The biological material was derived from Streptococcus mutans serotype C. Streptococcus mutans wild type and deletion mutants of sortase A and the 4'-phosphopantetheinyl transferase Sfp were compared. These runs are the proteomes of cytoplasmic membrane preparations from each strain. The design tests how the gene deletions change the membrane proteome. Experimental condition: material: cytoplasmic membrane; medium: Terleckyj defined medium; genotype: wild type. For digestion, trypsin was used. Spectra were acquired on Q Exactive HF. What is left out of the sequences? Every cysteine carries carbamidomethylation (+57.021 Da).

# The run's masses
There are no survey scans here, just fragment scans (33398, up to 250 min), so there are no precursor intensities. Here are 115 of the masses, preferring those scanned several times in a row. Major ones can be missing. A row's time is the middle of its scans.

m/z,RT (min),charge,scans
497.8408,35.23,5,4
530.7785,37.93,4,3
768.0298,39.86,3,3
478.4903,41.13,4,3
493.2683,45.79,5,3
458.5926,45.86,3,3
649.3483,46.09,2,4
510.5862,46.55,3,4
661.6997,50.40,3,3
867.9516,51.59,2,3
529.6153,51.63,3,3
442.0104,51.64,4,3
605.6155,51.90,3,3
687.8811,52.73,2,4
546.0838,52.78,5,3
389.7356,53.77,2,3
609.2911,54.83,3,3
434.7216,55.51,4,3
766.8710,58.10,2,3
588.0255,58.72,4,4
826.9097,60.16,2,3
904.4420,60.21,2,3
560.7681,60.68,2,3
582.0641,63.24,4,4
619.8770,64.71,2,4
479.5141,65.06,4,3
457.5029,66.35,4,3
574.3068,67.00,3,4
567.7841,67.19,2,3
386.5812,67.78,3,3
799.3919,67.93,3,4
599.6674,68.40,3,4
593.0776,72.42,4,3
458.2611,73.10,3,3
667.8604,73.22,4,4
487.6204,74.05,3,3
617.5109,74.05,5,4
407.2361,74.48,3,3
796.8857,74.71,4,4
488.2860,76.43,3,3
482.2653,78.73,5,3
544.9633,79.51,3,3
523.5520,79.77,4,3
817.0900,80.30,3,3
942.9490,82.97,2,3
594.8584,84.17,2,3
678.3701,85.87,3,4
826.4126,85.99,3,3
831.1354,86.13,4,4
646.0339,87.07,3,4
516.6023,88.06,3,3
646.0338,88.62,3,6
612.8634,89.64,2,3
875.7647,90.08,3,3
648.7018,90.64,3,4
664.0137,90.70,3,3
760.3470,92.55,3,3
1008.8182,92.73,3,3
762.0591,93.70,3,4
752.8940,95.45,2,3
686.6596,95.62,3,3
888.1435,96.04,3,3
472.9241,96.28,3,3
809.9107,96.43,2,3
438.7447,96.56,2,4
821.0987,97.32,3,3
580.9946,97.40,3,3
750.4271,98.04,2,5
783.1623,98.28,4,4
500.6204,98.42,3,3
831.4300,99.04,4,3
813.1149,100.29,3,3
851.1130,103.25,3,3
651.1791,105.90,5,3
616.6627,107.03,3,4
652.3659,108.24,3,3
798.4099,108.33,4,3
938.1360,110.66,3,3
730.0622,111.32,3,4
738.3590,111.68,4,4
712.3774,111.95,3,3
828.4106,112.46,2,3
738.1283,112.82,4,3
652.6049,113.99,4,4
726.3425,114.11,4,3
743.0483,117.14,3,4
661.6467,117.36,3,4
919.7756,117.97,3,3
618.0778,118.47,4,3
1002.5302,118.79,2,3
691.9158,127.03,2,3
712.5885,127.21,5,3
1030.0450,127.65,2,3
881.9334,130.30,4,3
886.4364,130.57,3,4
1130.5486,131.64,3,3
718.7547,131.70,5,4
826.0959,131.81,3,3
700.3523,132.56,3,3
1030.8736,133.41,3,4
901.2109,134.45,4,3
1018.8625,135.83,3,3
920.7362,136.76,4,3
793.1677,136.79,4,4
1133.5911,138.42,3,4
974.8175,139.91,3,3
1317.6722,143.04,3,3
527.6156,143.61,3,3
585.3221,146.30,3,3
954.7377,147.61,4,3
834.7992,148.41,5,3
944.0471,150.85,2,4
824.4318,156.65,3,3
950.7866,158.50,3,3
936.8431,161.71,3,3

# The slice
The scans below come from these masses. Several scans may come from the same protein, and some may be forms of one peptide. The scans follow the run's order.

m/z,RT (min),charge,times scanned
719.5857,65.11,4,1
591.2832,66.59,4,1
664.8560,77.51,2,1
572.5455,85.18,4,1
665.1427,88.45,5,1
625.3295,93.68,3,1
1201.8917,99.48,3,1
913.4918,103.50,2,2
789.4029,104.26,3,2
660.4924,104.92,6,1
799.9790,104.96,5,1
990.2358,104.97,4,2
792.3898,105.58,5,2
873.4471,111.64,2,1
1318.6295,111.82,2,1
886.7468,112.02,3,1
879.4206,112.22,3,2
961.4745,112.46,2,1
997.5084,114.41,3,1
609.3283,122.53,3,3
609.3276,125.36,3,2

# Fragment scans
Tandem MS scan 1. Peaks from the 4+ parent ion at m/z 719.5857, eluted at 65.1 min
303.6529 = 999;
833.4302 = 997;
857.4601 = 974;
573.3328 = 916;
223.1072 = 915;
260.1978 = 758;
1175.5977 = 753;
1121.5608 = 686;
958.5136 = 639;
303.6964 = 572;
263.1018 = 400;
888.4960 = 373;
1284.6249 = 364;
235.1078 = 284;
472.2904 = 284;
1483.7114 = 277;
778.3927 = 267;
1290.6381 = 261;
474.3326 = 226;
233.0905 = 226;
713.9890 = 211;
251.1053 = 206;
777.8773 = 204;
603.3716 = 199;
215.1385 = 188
Assignments: 223.1072 a2; 233.0905 b2-H2O; 251.1053 b2; 472.2904 y4; 573.3328 y5; 777.8773 y13++; 778.3927 y20+++; 857.4601 y7; 958.5136 y8; 1121.5608 y9; 1284.6249 y10; 1483.7114 y12
Top candidate: YSEYNHGHYGLAAQYYTHFTSPIR
Reliability: high
Lower-ranked matches: n/a
From: Ribonuclease R (rnr, A0AAX1K3B3)

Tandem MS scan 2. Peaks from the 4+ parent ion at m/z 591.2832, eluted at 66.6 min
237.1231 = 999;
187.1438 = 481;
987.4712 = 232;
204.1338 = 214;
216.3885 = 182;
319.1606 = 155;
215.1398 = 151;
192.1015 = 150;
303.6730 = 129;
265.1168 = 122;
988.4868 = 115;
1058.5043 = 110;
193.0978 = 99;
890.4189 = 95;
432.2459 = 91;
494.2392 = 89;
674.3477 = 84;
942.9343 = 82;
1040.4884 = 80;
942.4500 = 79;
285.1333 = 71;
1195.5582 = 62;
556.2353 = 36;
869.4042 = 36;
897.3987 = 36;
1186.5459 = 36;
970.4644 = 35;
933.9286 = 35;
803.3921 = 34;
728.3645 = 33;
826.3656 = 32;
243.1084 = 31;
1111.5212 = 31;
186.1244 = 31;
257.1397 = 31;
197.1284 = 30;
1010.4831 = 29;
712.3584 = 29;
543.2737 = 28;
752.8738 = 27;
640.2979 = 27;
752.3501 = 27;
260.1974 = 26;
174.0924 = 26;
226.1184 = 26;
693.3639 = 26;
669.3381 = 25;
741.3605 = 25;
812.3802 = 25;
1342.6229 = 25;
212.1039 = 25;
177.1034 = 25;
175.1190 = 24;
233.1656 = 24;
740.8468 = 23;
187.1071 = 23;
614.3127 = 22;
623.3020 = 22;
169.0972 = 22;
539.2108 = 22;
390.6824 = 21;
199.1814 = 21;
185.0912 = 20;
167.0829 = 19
Assignments: 167.0829 int. PS-H2O; 169.0972 int. AP; 185.0912 int. PS; 186.1244 y2-H2O; 187.1071 y2-NH3; 187.1438 int. TL-CO; 197.1284 int. TL-H2O; 204.1338 y2; 215.1398 int. TL; 237.1231 a2; 243.1084 int. NQ; 257.1397 int. FH-CO; 265.1168 b2; 285.1333 int. FH; 319.1606 y3; 432.2459 y4; 494.2392 y9++; 543.2737 y5-NH3; 556.2353 int. PSENQ; 674.3477 y6; 803.3921 y7; 869.4042 y15-NH3++; 890.4189 y8; 933.9286 y16-NH3++; 942.4500 y16++; 970.4644 y9-NH3; 987.4712 y9; 1040.4884 y10-H2O; 1058.5043 y10; 1195.5582 y11; 1342.6229 y12
Top candidate: TYTLEQFHFHAPSENQIDGK
Reliability: very high
Lower-ranked matches: n/a
From: Carbonic anhydrase (cah, Q8CVC3)

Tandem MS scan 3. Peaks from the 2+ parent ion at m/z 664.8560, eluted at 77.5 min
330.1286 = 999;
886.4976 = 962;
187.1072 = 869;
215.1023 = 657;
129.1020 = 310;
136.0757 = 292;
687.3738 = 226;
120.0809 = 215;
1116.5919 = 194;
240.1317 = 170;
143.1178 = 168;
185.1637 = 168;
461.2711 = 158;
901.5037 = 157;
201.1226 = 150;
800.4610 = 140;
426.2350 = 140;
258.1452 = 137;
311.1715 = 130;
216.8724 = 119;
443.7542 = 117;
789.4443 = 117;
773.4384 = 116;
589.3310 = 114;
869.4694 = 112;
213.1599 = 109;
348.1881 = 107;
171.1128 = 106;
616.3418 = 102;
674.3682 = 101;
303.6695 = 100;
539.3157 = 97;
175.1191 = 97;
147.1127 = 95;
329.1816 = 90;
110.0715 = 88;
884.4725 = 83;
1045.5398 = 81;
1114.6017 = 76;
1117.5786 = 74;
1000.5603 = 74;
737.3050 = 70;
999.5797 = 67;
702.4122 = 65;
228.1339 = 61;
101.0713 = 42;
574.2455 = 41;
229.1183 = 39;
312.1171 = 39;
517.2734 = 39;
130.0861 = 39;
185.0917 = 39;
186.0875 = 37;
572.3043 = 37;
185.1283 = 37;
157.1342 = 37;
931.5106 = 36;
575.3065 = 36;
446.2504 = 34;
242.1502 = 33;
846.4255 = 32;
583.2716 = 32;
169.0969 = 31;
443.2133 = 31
Assignments: 101.0713 imm Q; 129.1020 y1-H2O; 130.0861 y1-NH3; 147.1127 y1; 185.0917 int. PS; 187.1072 a2; 201.1226 int. SL; 215.1023 b2; 228.1339 int. LN; 229.1183 int. DL; 242.1502 int. LQ; 311.1715 int. SLQ-H2O; 312.1171 b3-H2O; 329.1816 int. SLQ; 330.1286 b3; 348.1881 y3; 426.2350 int. PSLQ; 443.2133 b4; 443.7542 y8++; 461.2711 y4; 539.3157 int. PSLQL; 572.3043 y5-NH3; 589.3310 y5; 702.4122 y6; 789.4443 y7; 869.4694 y8-NH3; 886.4976 y8; 999.5797 y9; 1114.6017 y10
Top candidate: DVDLPSLQLNSK
Reliability: very high
Lower-ranked matches: n/a
From: Carbonic anhydrase (cah, Q8CVC3)
Probably mixed in: LVANMLAVAGVDR (2+, m/z 664.87): 175.1191 y1; 213.1599 b2; 517.2734 y5; 616.3418 y6; 687.3738 y7; 800.4610 y8; 1045.5398 y10

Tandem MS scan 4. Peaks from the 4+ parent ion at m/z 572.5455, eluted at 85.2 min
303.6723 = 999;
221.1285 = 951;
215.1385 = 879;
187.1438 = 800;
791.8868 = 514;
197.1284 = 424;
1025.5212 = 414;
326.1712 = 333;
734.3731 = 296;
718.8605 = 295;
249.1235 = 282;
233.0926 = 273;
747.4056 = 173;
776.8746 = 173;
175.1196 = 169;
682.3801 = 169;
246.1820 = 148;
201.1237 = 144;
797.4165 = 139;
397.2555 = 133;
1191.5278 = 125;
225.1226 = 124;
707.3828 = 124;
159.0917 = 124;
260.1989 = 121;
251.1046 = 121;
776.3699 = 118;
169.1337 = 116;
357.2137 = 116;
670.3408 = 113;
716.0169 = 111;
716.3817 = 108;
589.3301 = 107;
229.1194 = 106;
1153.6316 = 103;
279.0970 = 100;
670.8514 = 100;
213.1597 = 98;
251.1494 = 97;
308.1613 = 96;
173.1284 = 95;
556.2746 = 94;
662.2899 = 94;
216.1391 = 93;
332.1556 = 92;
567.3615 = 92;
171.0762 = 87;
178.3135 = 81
Assignments: 215.1385 a2; 225.1226 b2-H2O; 260.1989 y2; 326.1712 b3-H2O; 357.2137 int. KDL; 397.2555 y3; 567.3615 y5; 670.3408 y12++; 682.3801 y6; 734.3731 y14++; 791.8868 y15++; 797.4165 y7; 1025.5212 y9; 1153.6316 y10
Top candidate: EITFTIDGADAKDLDDAVHIK
Reliability: high
Lower-ranked matches: n/a
From: Ribonuclease R (rnr, A0AAX1K3B3)

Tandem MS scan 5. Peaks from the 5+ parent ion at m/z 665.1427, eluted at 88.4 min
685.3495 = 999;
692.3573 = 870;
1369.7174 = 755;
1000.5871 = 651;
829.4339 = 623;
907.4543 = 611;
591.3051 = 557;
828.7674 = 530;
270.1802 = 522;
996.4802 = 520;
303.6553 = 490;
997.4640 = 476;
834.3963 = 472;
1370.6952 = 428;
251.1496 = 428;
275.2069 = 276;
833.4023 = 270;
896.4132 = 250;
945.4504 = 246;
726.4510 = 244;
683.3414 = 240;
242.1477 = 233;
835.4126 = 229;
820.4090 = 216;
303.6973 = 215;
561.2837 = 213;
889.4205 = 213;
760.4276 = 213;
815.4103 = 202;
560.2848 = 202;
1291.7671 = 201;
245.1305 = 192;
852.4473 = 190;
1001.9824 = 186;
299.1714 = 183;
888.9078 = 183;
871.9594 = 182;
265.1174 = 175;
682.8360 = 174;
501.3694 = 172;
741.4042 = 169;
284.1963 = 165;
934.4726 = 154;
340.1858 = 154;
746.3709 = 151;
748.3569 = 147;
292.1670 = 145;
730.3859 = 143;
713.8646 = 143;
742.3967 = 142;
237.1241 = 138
Assignments: 265.1174 a2; 340.1858 int. IPE; 591.3051 y5; 692.3573 y6; 820.4090 y7; 871.9594 y16++; 888.9078 b15++; 889.4205 y8-H2O; 907.4543 y8; 945.4504 b16++; 1001.9824 b17++
Top candidate: EYDKANSEKVEHFAQIIPEIASQTSSLER as its M+2 isotope
Reliability: high
Lower-ranked matches: n/a
From: Ribonuclease R (rnr, A0AAX1K3B3)

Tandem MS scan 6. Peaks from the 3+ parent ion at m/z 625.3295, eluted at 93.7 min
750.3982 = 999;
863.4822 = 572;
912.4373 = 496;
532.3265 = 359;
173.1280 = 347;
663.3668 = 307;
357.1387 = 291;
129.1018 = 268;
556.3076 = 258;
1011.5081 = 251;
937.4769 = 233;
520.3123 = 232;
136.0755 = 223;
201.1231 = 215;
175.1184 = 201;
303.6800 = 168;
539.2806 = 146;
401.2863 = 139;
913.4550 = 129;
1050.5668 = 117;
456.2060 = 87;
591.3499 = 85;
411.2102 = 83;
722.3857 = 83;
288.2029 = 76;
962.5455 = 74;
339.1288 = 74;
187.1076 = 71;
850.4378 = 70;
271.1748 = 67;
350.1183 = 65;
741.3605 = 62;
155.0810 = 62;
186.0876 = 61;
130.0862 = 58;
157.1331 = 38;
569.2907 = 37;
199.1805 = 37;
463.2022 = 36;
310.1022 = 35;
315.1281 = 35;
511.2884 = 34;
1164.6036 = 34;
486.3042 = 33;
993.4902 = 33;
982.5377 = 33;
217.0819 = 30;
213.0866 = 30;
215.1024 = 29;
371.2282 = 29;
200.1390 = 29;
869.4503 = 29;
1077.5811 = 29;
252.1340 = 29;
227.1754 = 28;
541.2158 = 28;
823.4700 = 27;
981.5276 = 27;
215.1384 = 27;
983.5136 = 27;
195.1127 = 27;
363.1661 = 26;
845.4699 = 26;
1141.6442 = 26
Assignments: 155.0810 int. PG; 175.1184 y1; 186.0876 int. GQ; 187.1076 int. DV-CO; 199.1805 int. LL-CO; 215.1024 int. DV; 227.1754 int. LL; 271.1748 y2-NH3; 288.2029 y2; 315.1281 int. EGQ; 350.1183 int. SMM; 357.1387 int. PGSD; 371.2282 b3; 401.2863 y3; 456.2060 int. PGSDV; 463.2022 int. LSMM; 532.3265 y4; 539.2806 b5-NH3; 556.3076 b5; 569.2907 int. PGSDVL; 663.3668 y5; 750.3982 y6; 845.4699 y7-H2O; 850.4378 b16++; 863.4822 y7; 912.4373 b9; 962.5455 y8; 983.5136 a10; 993.4902 b10-H2O; 1011.5081 b10; 1077.5811 y9; 1164.6036 y10
Top candidate: KIEGQPGSDVLSMMLLR
Reliability: high
Lower-ranked matches: n/a
From: a variant or close relative of Ribonuclease R (rnr, A0AAX1K3B3)
Probably mixed in: SLLSQMAPYLK (2+, m/z 625.85): 201.1231 b2; 520.3123 y4; 591.3499 y5; 722.3857 y6; 937.4769 y8; 1050.5668 y9

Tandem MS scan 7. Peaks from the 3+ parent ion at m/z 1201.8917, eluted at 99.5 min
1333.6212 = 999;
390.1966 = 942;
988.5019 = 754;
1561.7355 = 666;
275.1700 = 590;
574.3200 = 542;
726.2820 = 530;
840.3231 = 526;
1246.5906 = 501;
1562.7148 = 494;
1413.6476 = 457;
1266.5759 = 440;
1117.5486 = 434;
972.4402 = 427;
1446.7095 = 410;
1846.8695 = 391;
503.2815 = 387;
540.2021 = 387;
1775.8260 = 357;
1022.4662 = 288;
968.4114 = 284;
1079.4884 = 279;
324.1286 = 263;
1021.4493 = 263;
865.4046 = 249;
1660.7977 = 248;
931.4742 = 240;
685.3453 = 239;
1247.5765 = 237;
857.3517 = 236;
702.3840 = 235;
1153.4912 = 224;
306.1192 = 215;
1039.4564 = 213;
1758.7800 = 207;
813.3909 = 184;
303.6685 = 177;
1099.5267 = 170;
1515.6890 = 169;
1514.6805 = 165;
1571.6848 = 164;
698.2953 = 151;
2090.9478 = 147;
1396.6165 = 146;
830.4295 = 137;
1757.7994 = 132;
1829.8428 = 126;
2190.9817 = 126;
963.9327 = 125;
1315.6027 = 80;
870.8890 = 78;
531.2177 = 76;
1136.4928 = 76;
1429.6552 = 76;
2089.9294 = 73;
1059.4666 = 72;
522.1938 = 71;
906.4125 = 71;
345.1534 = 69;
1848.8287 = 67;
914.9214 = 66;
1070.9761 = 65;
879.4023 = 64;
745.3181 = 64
Assignments: 275.1700 y3; 306.1192 b3-H2O; 324.1286 b3; 345.1534 int. TGW; 390.1966 y4; 503.2815 y5; 522.1938 b5-H2O; 540.2021 b5; 574.3200 y6; 685.3453 y7-NH3; 702.3840 y7; 726.2820 b6; 830.4295 y8; 840.3231 b7; 870.8890 b15-NH3++; 879.4023 b15++; 906.4125 b16-NH3++; 914.9214 b16++; 931.4742 y9; 963.9327 b17-NH3++; 968.4114 b8; 972.4402 b17++; 988.5019 y10; 1021.4493 b9-H2O; 1039.4564 b9; 1070.9761 b19-NH3++; 1079.4884 b19++; 1099.5267 y11-H2O; 1117.5486 y11; 1136.4928 b10-NH3; 1153.4912 b10; 1246.5906 y12; 1266.5759 b11; 1315.6027 y13-H2O; 1333.6212 y13; 1396.6165 b12-NH3; 1413.6476 b12; 1429.6552 y14-NH3; 1446.7095 y14; 1514.6805 b13; 1515.6890 b27++; 1561.7355 y15; 1660.7977 y16; 1757.7994 b15; 1758.7800 y17-NH3; 1775.8260 y17; 1829.8428 y18-NH3; 1846.8695 y18; 2089.9294 y20; 2090.9478 y20 13C; 2190.9817 y21
Top candidate: HGESEWNKANLFTGWADVDLSEEGTQQAIDAGK
Reliability: very high
Lower-ranked matches: n/a
From: 2,3-bisphosphoglycerate-dependent phosphoglycerate mutase (gpmA, P59161)

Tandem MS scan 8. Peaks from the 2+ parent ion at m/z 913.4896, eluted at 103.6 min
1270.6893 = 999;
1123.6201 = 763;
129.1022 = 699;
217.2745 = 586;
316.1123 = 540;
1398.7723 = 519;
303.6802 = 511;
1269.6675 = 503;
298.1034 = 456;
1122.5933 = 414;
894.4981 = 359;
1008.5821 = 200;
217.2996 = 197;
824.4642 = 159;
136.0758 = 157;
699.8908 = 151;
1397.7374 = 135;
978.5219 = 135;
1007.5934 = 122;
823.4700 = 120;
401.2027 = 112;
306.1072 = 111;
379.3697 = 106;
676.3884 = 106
Assignments: 298.1034 b3-H2O; 316.1123 b3; 676.3884 y6; 823.4700 y7; 894.4981 y8; 1007.5934 y9; 1122.5933 y10; 1269.6675 y11
Top candidate: EADIKFDLAFTSVLTR
Reliability: high
Lower-ranked matches: n/a
From: 2,3-bisphosphoglycerate-dependent phosphoglycerate mutase (gpmA, P59161)

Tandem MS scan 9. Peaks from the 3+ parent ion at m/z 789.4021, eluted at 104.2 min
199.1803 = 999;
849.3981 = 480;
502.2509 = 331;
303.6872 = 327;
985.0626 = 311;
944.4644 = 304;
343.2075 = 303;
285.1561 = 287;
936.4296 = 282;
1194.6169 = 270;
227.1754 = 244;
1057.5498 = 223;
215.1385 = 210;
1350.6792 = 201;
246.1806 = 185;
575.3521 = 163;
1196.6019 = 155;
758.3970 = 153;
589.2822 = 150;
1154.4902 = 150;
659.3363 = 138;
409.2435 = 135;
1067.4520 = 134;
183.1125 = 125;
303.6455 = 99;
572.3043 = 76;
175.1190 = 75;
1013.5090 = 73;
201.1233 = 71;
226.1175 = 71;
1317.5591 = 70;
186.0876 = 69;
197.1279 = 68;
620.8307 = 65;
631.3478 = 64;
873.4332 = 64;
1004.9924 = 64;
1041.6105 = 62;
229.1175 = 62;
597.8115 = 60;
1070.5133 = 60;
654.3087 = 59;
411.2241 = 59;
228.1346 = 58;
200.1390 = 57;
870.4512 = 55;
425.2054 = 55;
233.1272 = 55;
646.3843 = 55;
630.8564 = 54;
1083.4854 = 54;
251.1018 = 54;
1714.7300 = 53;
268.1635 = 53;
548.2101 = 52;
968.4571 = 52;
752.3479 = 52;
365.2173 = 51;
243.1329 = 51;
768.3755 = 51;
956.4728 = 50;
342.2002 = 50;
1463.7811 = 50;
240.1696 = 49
Assignments: 199.1803 a2; 227.1754 b2; 246.1806 y2; 342.2002 b3; 409.2435 y3; 572.3043 y4; 597.8115 y10++; 659.3363 y5; 758.3970 y6; 870.4512 y15++; 873.4332 y7; 944.4644 y8; 1057.5498 y9; 1070.5133 y19++; 1194.6169 y10; 1350.6792 y12; 1463.7811 y13
Top candidate: LLDNGNFELGVHIADVSYYVK
Reliability: very high
Lower-ranked matches: n/a
From: Ribonuclease R (rnr, A0AAX1K3B3)

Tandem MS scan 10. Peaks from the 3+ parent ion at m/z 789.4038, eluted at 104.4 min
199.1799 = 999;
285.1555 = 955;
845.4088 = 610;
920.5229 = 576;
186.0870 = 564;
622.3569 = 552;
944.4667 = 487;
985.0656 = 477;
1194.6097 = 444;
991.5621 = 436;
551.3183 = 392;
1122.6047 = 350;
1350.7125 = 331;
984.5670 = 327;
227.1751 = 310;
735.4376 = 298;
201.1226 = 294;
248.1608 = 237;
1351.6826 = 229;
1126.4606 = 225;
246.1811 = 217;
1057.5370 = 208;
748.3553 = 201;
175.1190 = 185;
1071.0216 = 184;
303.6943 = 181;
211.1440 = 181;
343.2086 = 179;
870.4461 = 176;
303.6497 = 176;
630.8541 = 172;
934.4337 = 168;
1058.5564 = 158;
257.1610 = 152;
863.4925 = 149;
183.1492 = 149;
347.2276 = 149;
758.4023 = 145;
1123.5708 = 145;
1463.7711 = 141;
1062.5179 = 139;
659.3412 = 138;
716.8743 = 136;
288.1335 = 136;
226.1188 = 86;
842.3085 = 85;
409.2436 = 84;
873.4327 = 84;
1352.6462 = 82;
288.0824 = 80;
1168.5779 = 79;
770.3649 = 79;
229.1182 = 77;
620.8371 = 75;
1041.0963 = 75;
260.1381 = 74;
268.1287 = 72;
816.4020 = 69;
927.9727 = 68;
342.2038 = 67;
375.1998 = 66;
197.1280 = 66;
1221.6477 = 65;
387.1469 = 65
Same precursor as scan 9 and at about the same time. Shared peaks include scan 9's y5, y6, y7, y8, y9, y10, y13 and y15++.
Assignments: 199.1799 a2; 227.1751 b2; 246.1811 y2; 342.2038 b3; 409.2436 y3; 659.3412 y5; 758.4023 y6; 870.4461 y15++; 873.4327 y7; 944.4667 y8; 1057.5370 y9; 1194.6097 y10; 1350.7125 y12; 1463.7711 y13
Top candidate: LLDNGNFELGVHIADVSYYVK
Reliability: very high
Lower-ranked matches: n/a
From: Ribonuclease R (rnr, A0AAX1K3B3)

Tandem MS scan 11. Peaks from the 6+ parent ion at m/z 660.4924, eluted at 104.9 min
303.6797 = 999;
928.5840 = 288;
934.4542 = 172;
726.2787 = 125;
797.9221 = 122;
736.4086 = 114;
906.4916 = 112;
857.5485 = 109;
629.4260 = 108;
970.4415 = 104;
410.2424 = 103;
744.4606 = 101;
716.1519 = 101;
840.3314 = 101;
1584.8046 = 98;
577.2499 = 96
Compared with scan 7, this peptide measures about 354.26 Da heavier. Shared peaks include that scan's b6 and b7. Moved by the same mass: scan 7's y3 to 629.4260 (y6 here), y4 to 744.4606 (y7 here), y5 to 857.5485 (y8 here), y6 to 928.5840 (y9 here).
Assignments: 577.2499 b10++; 629.4260 y6; 726.2787 b6; 736.4086 y14++; 744.4606 y7; 840.3314 b7; 857.5485 y8; 928.5840 y9
Top candidate: HGESEWNKANLFTGWADVDLSEEGTQQAIDAGKLIK
Reliability: low
Lower-ranked matches: n/a
From: 2,3-bisphosphoglycerate-dependent phosphoglycerate mutase (gpmA, P59161), if the peptide is right

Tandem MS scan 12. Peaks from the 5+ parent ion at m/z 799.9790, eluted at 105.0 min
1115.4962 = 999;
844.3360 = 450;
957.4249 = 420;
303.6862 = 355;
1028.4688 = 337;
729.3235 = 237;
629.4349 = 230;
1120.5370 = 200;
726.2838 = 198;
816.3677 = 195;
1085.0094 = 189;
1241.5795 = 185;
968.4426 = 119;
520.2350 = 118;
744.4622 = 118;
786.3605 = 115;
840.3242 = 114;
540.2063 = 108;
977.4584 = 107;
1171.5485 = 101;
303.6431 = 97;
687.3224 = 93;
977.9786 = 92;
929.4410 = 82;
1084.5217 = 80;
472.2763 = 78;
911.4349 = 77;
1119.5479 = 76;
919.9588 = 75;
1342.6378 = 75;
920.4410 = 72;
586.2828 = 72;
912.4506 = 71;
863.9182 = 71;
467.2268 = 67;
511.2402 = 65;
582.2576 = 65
Assignments: 520.2350 b9++; 540.2063 b5; 629.4349 y6; 726.2838 b6; 744.4622 y7; 786.3605 b14++; 840.3242 b7; 911.4349 y17-NH3++; 919.9588 y17++; 977.4584 y18++; 1084.5217 y20++; 1241.5795 y23++
Top candidate: HGESEWNKANLFTGWADVDLSEEGTQQAIDAGKLIK, carrying a calcium ion in place of two protons (+37.947 Da) at an undetermined site
Reliability: low
Lower-ranked matches: n/a
From: 2,3-bisphosphoglycerate-dependent phosphoglycerate mutase (gpmA, P59161), if the peptide is right

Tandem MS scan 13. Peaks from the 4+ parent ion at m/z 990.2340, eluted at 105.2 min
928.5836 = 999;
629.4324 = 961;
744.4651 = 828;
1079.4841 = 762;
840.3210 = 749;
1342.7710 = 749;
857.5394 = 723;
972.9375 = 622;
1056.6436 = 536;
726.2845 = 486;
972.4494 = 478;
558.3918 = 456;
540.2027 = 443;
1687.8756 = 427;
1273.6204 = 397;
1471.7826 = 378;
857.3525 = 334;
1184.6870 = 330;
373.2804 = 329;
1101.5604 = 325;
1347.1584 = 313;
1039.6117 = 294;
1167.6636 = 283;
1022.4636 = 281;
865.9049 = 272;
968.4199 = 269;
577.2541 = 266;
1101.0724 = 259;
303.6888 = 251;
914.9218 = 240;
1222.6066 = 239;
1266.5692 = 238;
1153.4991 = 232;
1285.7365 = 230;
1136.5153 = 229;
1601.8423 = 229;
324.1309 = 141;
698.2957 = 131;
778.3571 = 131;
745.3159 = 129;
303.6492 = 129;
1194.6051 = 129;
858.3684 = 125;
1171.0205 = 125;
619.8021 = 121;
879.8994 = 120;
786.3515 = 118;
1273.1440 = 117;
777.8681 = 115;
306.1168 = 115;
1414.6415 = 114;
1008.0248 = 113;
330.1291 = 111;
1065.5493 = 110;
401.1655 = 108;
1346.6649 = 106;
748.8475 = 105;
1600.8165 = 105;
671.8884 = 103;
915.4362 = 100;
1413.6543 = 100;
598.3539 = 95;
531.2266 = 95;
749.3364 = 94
Relative to scan 7, the neutral mass is about 354.25 Da heavier. Shared peaks include that scan's b7, b8, b10, b11, b12, b16++, b17++ and b19++. Shifted by that mass: that scan's y3 to 629.4324 (y6 here), y4 to 744.4651 (y7 here), y5 to 857.5394 (y8 here), y6 to 928.5836 (y9 here), y7 to 1056.6436 (y10 here).
Assignments: 306.1168 b3-H2O; 324.1309 b3; 330.1291 int. DVD; 373.2804 y3; 401.1655 int. ADVD; 540.2027 b5; 558.3918 y5; 577.2541 b10++; 629.4324 y6; 671.8884 y13++; 726.2845 b6; 744.4651 y7; 748.8475 b13-H2O++; 749.3364 b13-NH3++; 786.3515 b14++; 840.3210 b7; 857.5394 y8; 914.9218 b16++; 928.5836 y9; 968.4199 b8; 972.4494 b17++; 1008.0248 y19++; 1039.6117 y10-NH3; 1056.6436 y10; 1065.5493 y20++; 1079.4841 b19++; 1101.0724 y21++; 1153.4991 b10; 1167.6636 y11-NH3; 1171.0205 b21-NH3++; 1184.6870 y11; 1222.6066 y23++; 1266.5692 b11; 1273.1440 y24++; 1285.7365 y12; 1342.7710 y13; 1346.6649 y25++; 1347.1584 y25++ 13C; 1413.6543 b12; 1471.7826 y14; 1687.8756 y16
Top candidate: HGESEWNKANLFTGWADVDLSEEGTQQAIDAGKLIK
Reliability: very high
Lower-ranked matches: n/a
From: 2,3-bisphosphoglycerate-dependent phosphoglycerate mutase (gpmA, P59161)

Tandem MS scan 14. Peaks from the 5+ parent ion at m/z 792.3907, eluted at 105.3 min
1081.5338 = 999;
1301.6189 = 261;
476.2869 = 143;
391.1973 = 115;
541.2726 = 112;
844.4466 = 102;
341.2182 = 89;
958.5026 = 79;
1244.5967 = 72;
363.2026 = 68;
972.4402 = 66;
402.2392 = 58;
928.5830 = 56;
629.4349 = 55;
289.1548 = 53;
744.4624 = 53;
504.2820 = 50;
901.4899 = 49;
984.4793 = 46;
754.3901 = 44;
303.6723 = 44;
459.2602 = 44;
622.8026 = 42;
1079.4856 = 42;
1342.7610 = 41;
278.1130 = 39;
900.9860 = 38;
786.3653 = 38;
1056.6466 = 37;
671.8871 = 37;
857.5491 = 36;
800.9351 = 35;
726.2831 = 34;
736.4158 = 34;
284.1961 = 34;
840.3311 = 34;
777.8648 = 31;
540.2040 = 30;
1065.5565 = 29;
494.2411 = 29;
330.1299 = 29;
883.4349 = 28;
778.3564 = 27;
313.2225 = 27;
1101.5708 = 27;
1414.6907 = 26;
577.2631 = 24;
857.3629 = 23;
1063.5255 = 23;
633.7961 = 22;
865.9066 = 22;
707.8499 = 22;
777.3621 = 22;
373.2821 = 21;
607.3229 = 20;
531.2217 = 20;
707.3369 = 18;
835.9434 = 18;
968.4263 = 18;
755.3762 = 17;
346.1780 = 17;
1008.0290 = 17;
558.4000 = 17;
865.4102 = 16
The same neutral mass as scan 13, in a different charge state and at about the same time. Recurring here: scan 13's y7, y8, y9, y10, y13, y13++, y19++ and y20++.
Assignments: 330.1299 int. DVD; 373.2821 y3; 540.2040 b5; 558.4000 y5; 577.2631 b10++; 629.4349 y6; 633.7961 b11++; 671.8871 y13++; 707.3369 b12++; 726.2831 b6; 736.4158 y14++; 744.4624 y7; 777.3621 b14-H2O++; 777.8648 b14-NH3++; 786.3653 b14++; 800.9351 y15++; 835.9434 y16-NH3++; 840.3311 b7; 844.4466 y16++; 857.5491 y8; 900.9860 y17++; 901.4899 y17++ 13C; 928.5830 y9; 958.5026 y18++; 968.4263 b8; 972.4402 b17++; 1008.0290 y19++; 1056.6466 y10; 1065.5565 y20++; 1079.4856 b19++; 1342.7610 y13
Top candidate: HGESEWNKANLFTGWADVDLSEEGTQQAIDAGKLIK
Reliability: very high
Lower-ranked matches: n/a
From: 2,3-bisphosphoglycerate-dependent phosphoglycerate mutase (gpmA, P59161)
Probably mixed in: GLIGYPTEFLSMTR (2+, m/z 792.91): 284.1961 b3; 341.2182 b4; 494.2411 y4; 504.2820 b5; 607.3229 y5; 754.3901 y6; 883.4349 y7; 984.4793 y8; 1081.5338 y9; 1244.5967 y10; 1301.6189 y11

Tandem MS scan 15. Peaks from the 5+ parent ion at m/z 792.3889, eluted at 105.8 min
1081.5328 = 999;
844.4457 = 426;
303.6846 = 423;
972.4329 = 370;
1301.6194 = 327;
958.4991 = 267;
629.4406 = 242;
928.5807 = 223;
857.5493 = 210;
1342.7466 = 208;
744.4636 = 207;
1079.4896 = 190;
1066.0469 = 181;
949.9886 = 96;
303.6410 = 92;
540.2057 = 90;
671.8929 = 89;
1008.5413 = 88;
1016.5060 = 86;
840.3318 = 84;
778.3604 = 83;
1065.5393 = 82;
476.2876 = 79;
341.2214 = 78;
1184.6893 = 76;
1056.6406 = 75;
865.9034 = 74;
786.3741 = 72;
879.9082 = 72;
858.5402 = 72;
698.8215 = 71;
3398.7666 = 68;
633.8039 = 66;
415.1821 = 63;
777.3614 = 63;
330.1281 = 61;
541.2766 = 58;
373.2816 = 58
Same neutral mass as scan 13, at another charge. Recurring here: scan 13's y7, y8, y9, y10, y11, y13, y13++ and y20++.
Assignments: 330.1281 int. DVD; 373.2816 y3; 540.2057 b5; 629.4406 y6; 633.8039 b11++; 671.8929 y13++; 698.8215 b12-NH3++; 744.4636 y7; 777.3614 b14-H2O++; 786.3741 b14++; 840.3318 b7; 844.4457 y16++; 857.5493 y8; 928.5807 y9; 949.9886 y18-NH3++; 958.4991 y18++; 972.4329 b17++; 1056.6406 y10; 1065.5393 y20++; 1066.0469 y20++ 13C; 1079.4896 b19++; 1184.6893 y11; 1342.7466 y13
Top candidate: HGESEWNKANLFTGWADVDLSEEGTQQAIDAGKLIK
Reliability: high
Lower-ranked matches: n/a
From: 2,3-bisphosphoglycerate-dependent phosphoglycerate mutase (gpmA, P59161)

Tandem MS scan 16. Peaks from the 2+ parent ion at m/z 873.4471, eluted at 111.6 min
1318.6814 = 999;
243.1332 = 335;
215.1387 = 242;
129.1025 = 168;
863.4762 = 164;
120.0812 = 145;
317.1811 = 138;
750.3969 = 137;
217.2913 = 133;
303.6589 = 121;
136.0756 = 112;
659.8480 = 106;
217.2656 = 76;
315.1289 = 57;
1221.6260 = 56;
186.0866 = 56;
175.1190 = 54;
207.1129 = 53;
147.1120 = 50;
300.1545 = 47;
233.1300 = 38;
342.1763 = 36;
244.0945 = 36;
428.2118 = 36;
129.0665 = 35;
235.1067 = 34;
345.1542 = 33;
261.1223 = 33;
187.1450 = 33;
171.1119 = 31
Compared with scan 6, the neutral mass is about 128.09 Da lighter. Shared peaks include that scan's y1, y6 and y7. Moved by the same mass: scan 6's b5 to 428.2118 (b4 here).
Assignments: 175.1190 y1; 186.0866 int. GQ; 215.1387 a2; 243.1332 b2; 300.1545 b3; 315.1289 int. EGQ; 428.2118 b4; 659.8480 y12++; 750.3969 y6; 863.4762 y7; 1221.6260 y11; 1318.6814 y12
Top candidate: IEGQPGSDVLSMMLLR
Reliability: high
Lower-ranked matches: n/a
From: a variant or close relative of Ribonuclease R (rnr, A0AAX1K3B3)

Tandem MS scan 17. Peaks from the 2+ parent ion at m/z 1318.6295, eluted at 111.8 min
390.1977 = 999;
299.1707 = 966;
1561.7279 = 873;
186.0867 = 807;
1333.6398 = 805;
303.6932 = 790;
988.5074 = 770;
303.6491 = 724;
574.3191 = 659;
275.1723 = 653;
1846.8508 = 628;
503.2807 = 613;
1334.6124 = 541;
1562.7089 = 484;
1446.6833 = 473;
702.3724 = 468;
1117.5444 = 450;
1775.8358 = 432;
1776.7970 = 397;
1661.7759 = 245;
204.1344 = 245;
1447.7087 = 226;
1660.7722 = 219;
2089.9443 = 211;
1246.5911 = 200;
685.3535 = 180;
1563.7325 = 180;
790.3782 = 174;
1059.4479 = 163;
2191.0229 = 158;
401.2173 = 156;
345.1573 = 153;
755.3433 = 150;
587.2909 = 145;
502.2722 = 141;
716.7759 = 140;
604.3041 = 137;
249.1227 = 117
Relative to scan 7, this peptide measures about 967.41 Da lighter. Recurring here: scan 7's y13, y14, y15, y16, y17, y18, y20 and y21. Moved by the same mass: that scan's b10 to 186.0867 (b2 here), b11 to 299.1707 (b3 here), b15 to 790.3782 (b7 here).
Assignments: 186.0867 b2; 204.1344 y2; 249.1227 int. FT; 275.1723 y3; 299.1707 b3; 345.1573 int. TGW; 390.1977 y4; 503.2807 y5; 574.3191 y6; 587.2909 b6-NH3; 604.3041 b6; 685.3535 y7-NH3; 702.3724 y7; 790.3782 b7; 988.5074 y10; 1117.5444 y11; 1246.5911 y12; 1333.6398 y13; 1446.6833 y14; 1561.7279 y15; 1660.7722 y16; 1661.7759 y16 13C; 1775.8358 y17; 1846.8508 y18; 2089.9443 y20; 2191.0229 y21
Top candidate: ANLFTGWADVDLSEEGTQQAIDAGK
Reliability: very high
Lower-ranked matches: n/a
From: 2,3-bisphosphoglycerate-dependent phosphoglycerate mutase (gpmA, P59161)

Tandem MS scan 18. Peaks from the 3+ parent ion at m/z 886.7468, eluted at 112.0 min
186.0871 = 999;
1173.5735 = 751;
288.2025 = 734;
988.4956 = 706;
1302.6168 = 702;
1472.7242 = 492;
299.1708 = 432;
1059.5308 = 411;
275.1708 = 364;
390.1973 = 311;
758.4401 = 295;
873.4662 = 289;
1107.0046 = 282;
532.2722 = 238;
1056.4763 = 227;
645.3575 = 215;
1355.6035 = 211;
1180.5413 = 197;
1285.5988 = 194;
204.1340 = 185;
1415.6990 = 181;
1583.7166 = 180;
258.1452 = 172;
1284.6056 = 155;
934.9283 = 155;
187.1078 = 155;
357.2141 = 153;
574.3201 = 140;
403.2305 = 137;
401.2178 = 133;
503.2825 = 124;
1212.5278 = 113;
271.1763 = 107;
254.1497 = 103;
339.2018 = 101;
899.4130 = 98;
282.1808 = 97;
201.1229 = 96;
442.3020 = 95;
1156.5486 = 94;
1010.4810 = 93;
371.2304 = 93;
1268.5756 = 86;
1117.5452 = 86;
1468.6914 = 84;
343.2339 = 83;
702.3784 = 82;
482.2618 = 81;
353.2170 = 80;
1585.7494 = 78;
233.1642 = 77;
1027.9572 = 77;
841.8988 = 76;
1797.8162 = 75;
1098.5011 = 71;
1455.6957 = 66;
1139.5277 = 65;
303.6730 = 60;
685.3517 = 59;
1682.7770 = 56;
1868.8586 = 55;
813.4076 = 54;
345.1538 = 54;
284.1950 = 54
Assignments: none
Top candidate: no reliable match

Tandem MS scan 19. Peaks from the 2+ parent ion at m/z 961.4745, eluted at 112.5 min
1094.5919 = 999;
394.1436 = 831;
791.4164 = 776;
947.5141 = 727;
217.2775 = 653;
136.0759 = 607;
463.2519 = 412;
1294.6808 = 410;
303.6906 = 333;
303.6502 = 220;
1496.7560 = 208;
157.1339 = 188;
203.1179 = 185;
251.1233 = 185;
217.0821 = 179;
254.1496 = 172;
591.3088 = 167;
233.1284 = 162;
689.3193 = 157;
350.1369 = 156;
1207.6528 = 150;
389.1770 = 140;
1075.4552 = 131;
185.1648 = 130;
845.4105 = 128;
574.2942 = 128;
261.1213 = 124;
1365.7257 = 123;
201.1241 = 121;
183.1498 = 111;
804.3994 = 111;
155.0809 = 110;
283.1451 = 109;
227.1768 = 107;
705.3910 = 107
Assignments: 136.0759 imm Y; 201.1241 int. SI; 251.1233 a2; 350.1369 int. DYA; 394.1436 b3; 463.2519 y5; 574.2942 y6-NH3; 591.3088 y6; 791.4164 y8; 947.5141 y10; 1094.5919 y11; 1207.6528 y12; 1294.6808 y13; 1365.7257 y14
Top candidate: FMDYASIFGVSIQGTASK
Reliability: very high
Lower-ranked matches: n/a
From: Ribonuclease R (rnr, A0AAX1K3B3)

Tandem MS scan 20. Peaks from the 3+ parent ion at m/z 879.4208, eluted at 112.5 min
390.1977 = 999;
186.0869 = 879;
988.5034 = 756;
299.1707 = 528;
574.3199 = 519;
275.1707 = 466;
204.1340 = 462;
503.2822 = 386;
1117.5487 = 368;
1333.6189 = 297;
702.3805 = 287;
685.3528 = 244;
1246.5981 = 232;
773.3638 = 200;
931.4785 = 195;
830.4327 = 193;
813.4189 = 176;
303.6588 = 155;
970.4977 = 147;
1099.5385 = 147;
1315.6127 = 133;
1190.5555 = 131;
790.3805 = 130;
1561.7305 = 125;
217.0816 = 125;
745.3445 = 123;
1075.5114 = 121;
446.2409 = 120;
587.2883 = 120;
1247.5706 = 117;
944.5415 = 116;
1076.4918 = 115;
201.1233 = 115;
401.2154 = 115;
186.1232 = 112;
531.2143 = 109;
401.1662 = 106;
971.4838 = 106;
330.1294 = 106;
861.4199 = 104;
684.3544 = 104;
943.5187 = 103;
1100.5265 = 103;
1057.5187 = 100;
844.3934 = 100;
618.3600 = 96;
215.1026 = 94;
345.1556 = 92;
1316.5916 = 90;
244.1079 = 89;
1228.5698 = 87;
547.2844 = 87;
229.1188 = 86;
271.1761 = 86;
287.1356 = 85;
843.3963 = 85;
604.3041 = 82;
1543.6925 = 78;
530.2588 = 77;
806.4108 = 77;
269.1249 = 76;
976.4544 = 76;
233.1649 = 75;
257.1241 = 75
The same neutral mass as scan 17, at another charge. The peaks in common include scan 17's y5, y6, y7, y10, y11, y12, y13 and y15.
Assignments: 186.0869 b2; 186.1232 y2-H2O; 201.1233 int. LS; 204.1340 y2; 215.1026 int. DV; 217.0816 int. SE; 229.1188 int. DL; 244.1079 int. GW; 257.1241 int. QQ; 269.1249 int. GTQ-H2O; 271.1761 a3; 275.1707 y3; 287.1356 int. GTQ; 299.1707 b3; 330.1294 int. DVD; 345.1556 int. TGW; 390.1977 y4; 401.1662 int. ADVD; 446.2409 b4; 503.2822 y5; 530.2588 b5-NH3; 547.2844 b5; 574.3199 y6; 587.2883 b6-NH3; 604.3041 b6; 684.3544 y7-H2O; 685.3528 y7-NH3; 702.3805 y7; 773.3638 b7-NH3; 790.3805 b7; 813.4189 y8-NH3; 830.4327 y8; 844.3934 b8-NH3; 861.4199 b8; 931.4785 y9; 970.4977 y10-H2O; 971.4838 y10-NH3; 976.4544 b9; 988.5034 y10; 1057.5187 b10-H2O; 1075.5114 b10; 1099.5385 y11-H2O; 1100.5265 y11-NH3; 1117.5487 y11; 1190.5555 b11; 1228.5698 y12-H2O; 1246.5981 y12; 1315.6127 y13-H2O; 1316.5916 y13-NH3; 1333.6189 y13; 1561.7305 y15
Top candidate: ANLFTGWADVDLSEEGTQQAIDAGK
Reliability: very high
Lower-ranked matches: n/a
From: 2,3-bisphosphoglycerate-dependent phosphoglycerate mutase (gpmA, P59161)

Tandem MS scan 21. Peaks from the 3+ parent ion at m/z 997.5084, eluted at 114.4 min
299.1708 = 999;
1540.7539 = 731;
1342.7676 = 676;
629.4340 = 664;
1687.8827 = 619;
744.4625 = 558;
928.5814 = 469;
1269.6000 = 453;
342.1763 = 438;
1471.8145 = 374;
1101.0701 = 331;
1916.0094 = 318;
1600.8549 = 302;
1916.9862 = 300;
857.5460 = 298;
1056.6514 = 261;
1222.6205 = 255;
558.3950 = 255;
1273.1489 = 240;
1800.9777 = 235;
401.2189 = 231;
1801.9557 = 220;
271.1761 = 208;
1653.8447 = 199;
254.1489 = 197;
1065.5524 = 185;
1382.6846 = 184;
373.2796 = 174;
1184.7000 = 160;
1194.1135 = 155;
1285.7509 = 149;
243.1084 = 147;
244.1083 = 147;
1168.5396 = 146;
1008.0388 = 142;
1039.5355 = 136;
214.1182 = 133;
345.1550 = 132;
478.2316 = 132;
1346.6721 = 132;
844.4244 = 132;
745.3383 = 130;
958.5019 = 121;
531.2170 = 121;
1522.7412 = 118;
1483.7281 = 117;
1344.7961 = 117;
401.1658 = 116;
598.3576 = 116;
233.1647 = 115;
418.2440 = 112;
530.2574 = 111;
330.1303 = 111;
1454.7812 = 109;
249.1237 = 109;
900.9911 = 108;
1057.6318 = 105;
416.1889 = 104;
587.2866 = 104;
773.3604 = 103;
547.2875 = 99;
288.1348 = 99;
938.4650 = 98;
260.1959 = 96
Relative to scan 17, the neutral mass is about 354.26 Da heavier. Recurring here: scan 17's b3. Shifted by that mass: scan 17's y2 to 558.3950 (y5 here), y3 to 629.4340 (y6 here), y4 to 744.4625 (y7 here), y5 to 857.5460 (y8 here), y6 to 928.5814 (y9 here).
Assignments: 244.1083 int. GW; 249.1237 int. FT; 260.1959 y2; 271.1761 a3; 299.1708 b3; 330.1303 int. DVD; 345.1550 int. TGW; 373.2796 y3; 401.1658 int. ADVD; 530.2574 b5-NH3; 547.2875 b5; 558.3950 y5; 587.2866 b6-NH3; 629.4340 y6; 744.4625 y7; 773.3604 b7-NH3; 857.5460 y8; 900.9911 y17++; 928.5814 y9; 958.5019 y18++; 1008.0388 y19++; 1056.6514 y10; 1065.5524 y20++; 1101.0701 y21++; 1184.7000 y11; 1194.1135 y22++; 1222.6205 y23++; 1273.1489 y24++; 1285.7509 y12; 1342.7676 y13; 1346.6721 y25++; 1454.7812 y14-NH3; 1471.8145 y14; 1600.8549 y15; 1687.8827 y16; 1800.9777 y17; 1916.0094 y18
Top candidate: ANLFTGWADVDLSEEGTQQAIDAGKLIK
Reliability: very high
Lower-ranked matches: n/a
From: 2,3-bisphosphoglycerate-dependent phosphoglycerate mutase (gpmA, P59161)
Probably mixed in: VNQIGTLTETFEAIEMAK (2+, m/z 998.01): 214.1182 b2; 342.1763 b3; 478.2316 y4; 938.4650 y8; 1269.6000 y11; 1382.6846 y12; 1483.7281 y13; 1540.7539 y14; 1653.8447 y15

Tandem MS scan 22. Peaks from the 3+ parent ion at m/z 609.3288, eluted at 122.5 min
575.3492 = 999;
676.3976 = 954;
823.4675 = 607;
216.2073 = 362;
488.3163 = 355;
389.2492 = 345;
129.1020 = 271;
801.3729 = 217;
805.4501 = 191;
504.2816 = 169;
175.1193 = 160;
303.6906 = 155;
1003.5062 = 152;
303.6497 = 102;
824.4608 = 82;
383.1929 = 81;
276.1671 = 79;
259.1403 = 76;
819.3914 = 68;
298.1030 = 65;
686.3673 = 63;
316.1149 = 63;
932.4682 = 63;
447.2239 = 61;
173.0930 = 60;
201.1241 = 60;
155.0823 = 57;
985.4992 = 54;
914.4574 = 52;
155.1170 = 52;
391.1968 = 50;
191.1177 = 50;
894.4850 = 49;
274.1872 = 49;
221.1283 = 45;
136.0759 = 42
Same neutral mass as scan 8, at another charge, but 19 min later. The peaks in common include that scan's b3, y6 and y7.
Assignments: 173.0930 a2; 175.1193 y1; 259.1403 y2-NH3; 276.1671 y2; 298.1030 b3-H2O; 316.1149 b3; 389.2492 y3; 391.1968 int. KFD; 447.2239 int. FDLA; 488.3163 y4; 504.2816 int. DIKF; 575.3492 y5; 676.3976 y6; 801.3729 b7-H2O; 805.4501 y7-H2O; 819.3914 b7; 823.4675 y7; 914.4574 b8-H2O; 932.4682 b8; 985.4992 b9-H2O; 1003.5062 b9
Top candidate: EADIKFDLAFTSVLTR
Reliability: very high
Lower-ranked matches: n/a
From: 2,3-bisphosphoglycerate-dependent phosphoglycerate mutase (gpmA, P59161)

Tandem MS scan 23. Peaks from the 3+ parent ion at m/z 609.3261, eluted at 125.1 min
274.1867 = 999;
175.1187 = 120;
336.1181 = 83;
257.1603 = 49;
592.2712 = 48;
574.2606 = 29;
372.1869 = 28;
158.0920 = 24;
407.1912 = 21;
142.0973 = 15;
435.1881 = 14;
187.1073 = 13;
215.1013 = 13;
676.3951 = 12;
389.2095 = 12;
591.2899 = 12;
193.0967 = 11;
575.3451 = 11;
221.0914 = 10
Same precursor as scan 22, but 3 min later. The peaks in common include scan 22's y1, y5 and y6.
Assignments: 158.0920 y1-NH3; 175.1187 y1; 575.3451 y5; 676.3951 y6
Top candidate: EADIKFDLAFTSVLTR
Reliability: low
Lower-ranked matches: n/a
From: 2,3-bisphosphoglycerate-dependent phosphoglycerate mutase (gpmA, P59161), if the peptide is right

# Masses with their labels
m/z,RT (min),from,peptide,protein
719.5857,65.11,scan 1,YSEYNHGHYGLAAQYYTHFTSPIR,rnr
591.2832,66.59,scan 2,TYTLEQFHFHAPSENQIDGK,cah
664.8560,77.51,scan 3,DVDLPSLQLNSK,cah
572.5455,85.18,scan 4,EITFTIDGADAKDLDDAVHIK,rnr
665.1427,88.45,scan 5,EYDKANSEKVEHFAQIIPEIASQTSSLER as its M+2 isotope,rnr
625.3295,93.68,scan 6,KIEGQPGSDVLSMMLLR,a variant or close relative of rnr
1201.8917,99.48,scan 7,HGESEWNKANLFTGWADVDLSEEGTQQAIDAGK,gpmA
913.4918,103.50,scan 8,EADIKFDLAFTSVLTR,gpmA
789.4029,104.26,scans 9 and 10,LLDNGNFELGVHIADVSYYVK,rnr
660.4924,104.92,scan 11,HGESEWNKANLFTGWADVDLSEEGTQQAIDAGKLIK (uncertain),"gpmA, if the peptide is right"
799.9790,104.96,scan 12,HGESEWNKANLFTGWADVDLSEEGTQQAIDAGKLIK + a calcium ion in place of two protons (+37.947 Da) (site open) (only a guess),"gpmA, if the peptide is right"
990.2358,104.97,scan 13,HGESEWNKANLFTGWADVDLSEEGTQQAIDAGKLIK,gpmA
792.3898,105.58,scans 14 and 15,HGESEWNKANLFTGWADVDLSEEGTQQAIDAGKLIK,gpmA
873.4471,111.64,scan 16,IEGQPGSDVLSMMLLR,a variant or close relative of rnr
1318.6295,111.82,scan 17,ANLFTGWADVDLSEEGTQQAIDAGK,gpmA
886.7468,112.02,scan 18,not assigned,-
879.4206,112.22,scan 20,ANLFTGWADVDLSEEGTQQAIDAGK,gpmA
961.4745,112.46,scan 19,FMDYASIFGVSIQGTASK,rnr
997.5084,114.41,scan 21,ANLFTGWADVDLSEEGTQQAIDAGKLIK,gpmA
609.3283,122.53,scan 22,EADIKFDLAFTSVLTR,gpmA
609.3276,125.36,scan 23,EADIKFDLAFTSVLTR (uncertain),"gpmA, if the peptide is right"

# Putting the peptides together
- Scans 1, 4, 5, 6, 9, 10, 16 and 19: 7 peptides of Ribonuclease R (rnr, A0AAX1K3B3) or of its close relatives.
- Scans 2 and 3: 2 peptides of Carbonic anhydrase (cah, Q8CVC3). These scans cover residues 73-84 and 114-133 of its 256 residues.
- Scans 7, 8, 13, 14, 15, 17, 20, 21 and 22: 5 peptides of 2,3-bisphosphoglycerate-dependent phosphoglycerate mutase (gpmA, P59161). These scans cover residues 9-60 of its 230 residues. Scans 11, 12 and 23 may belong here too.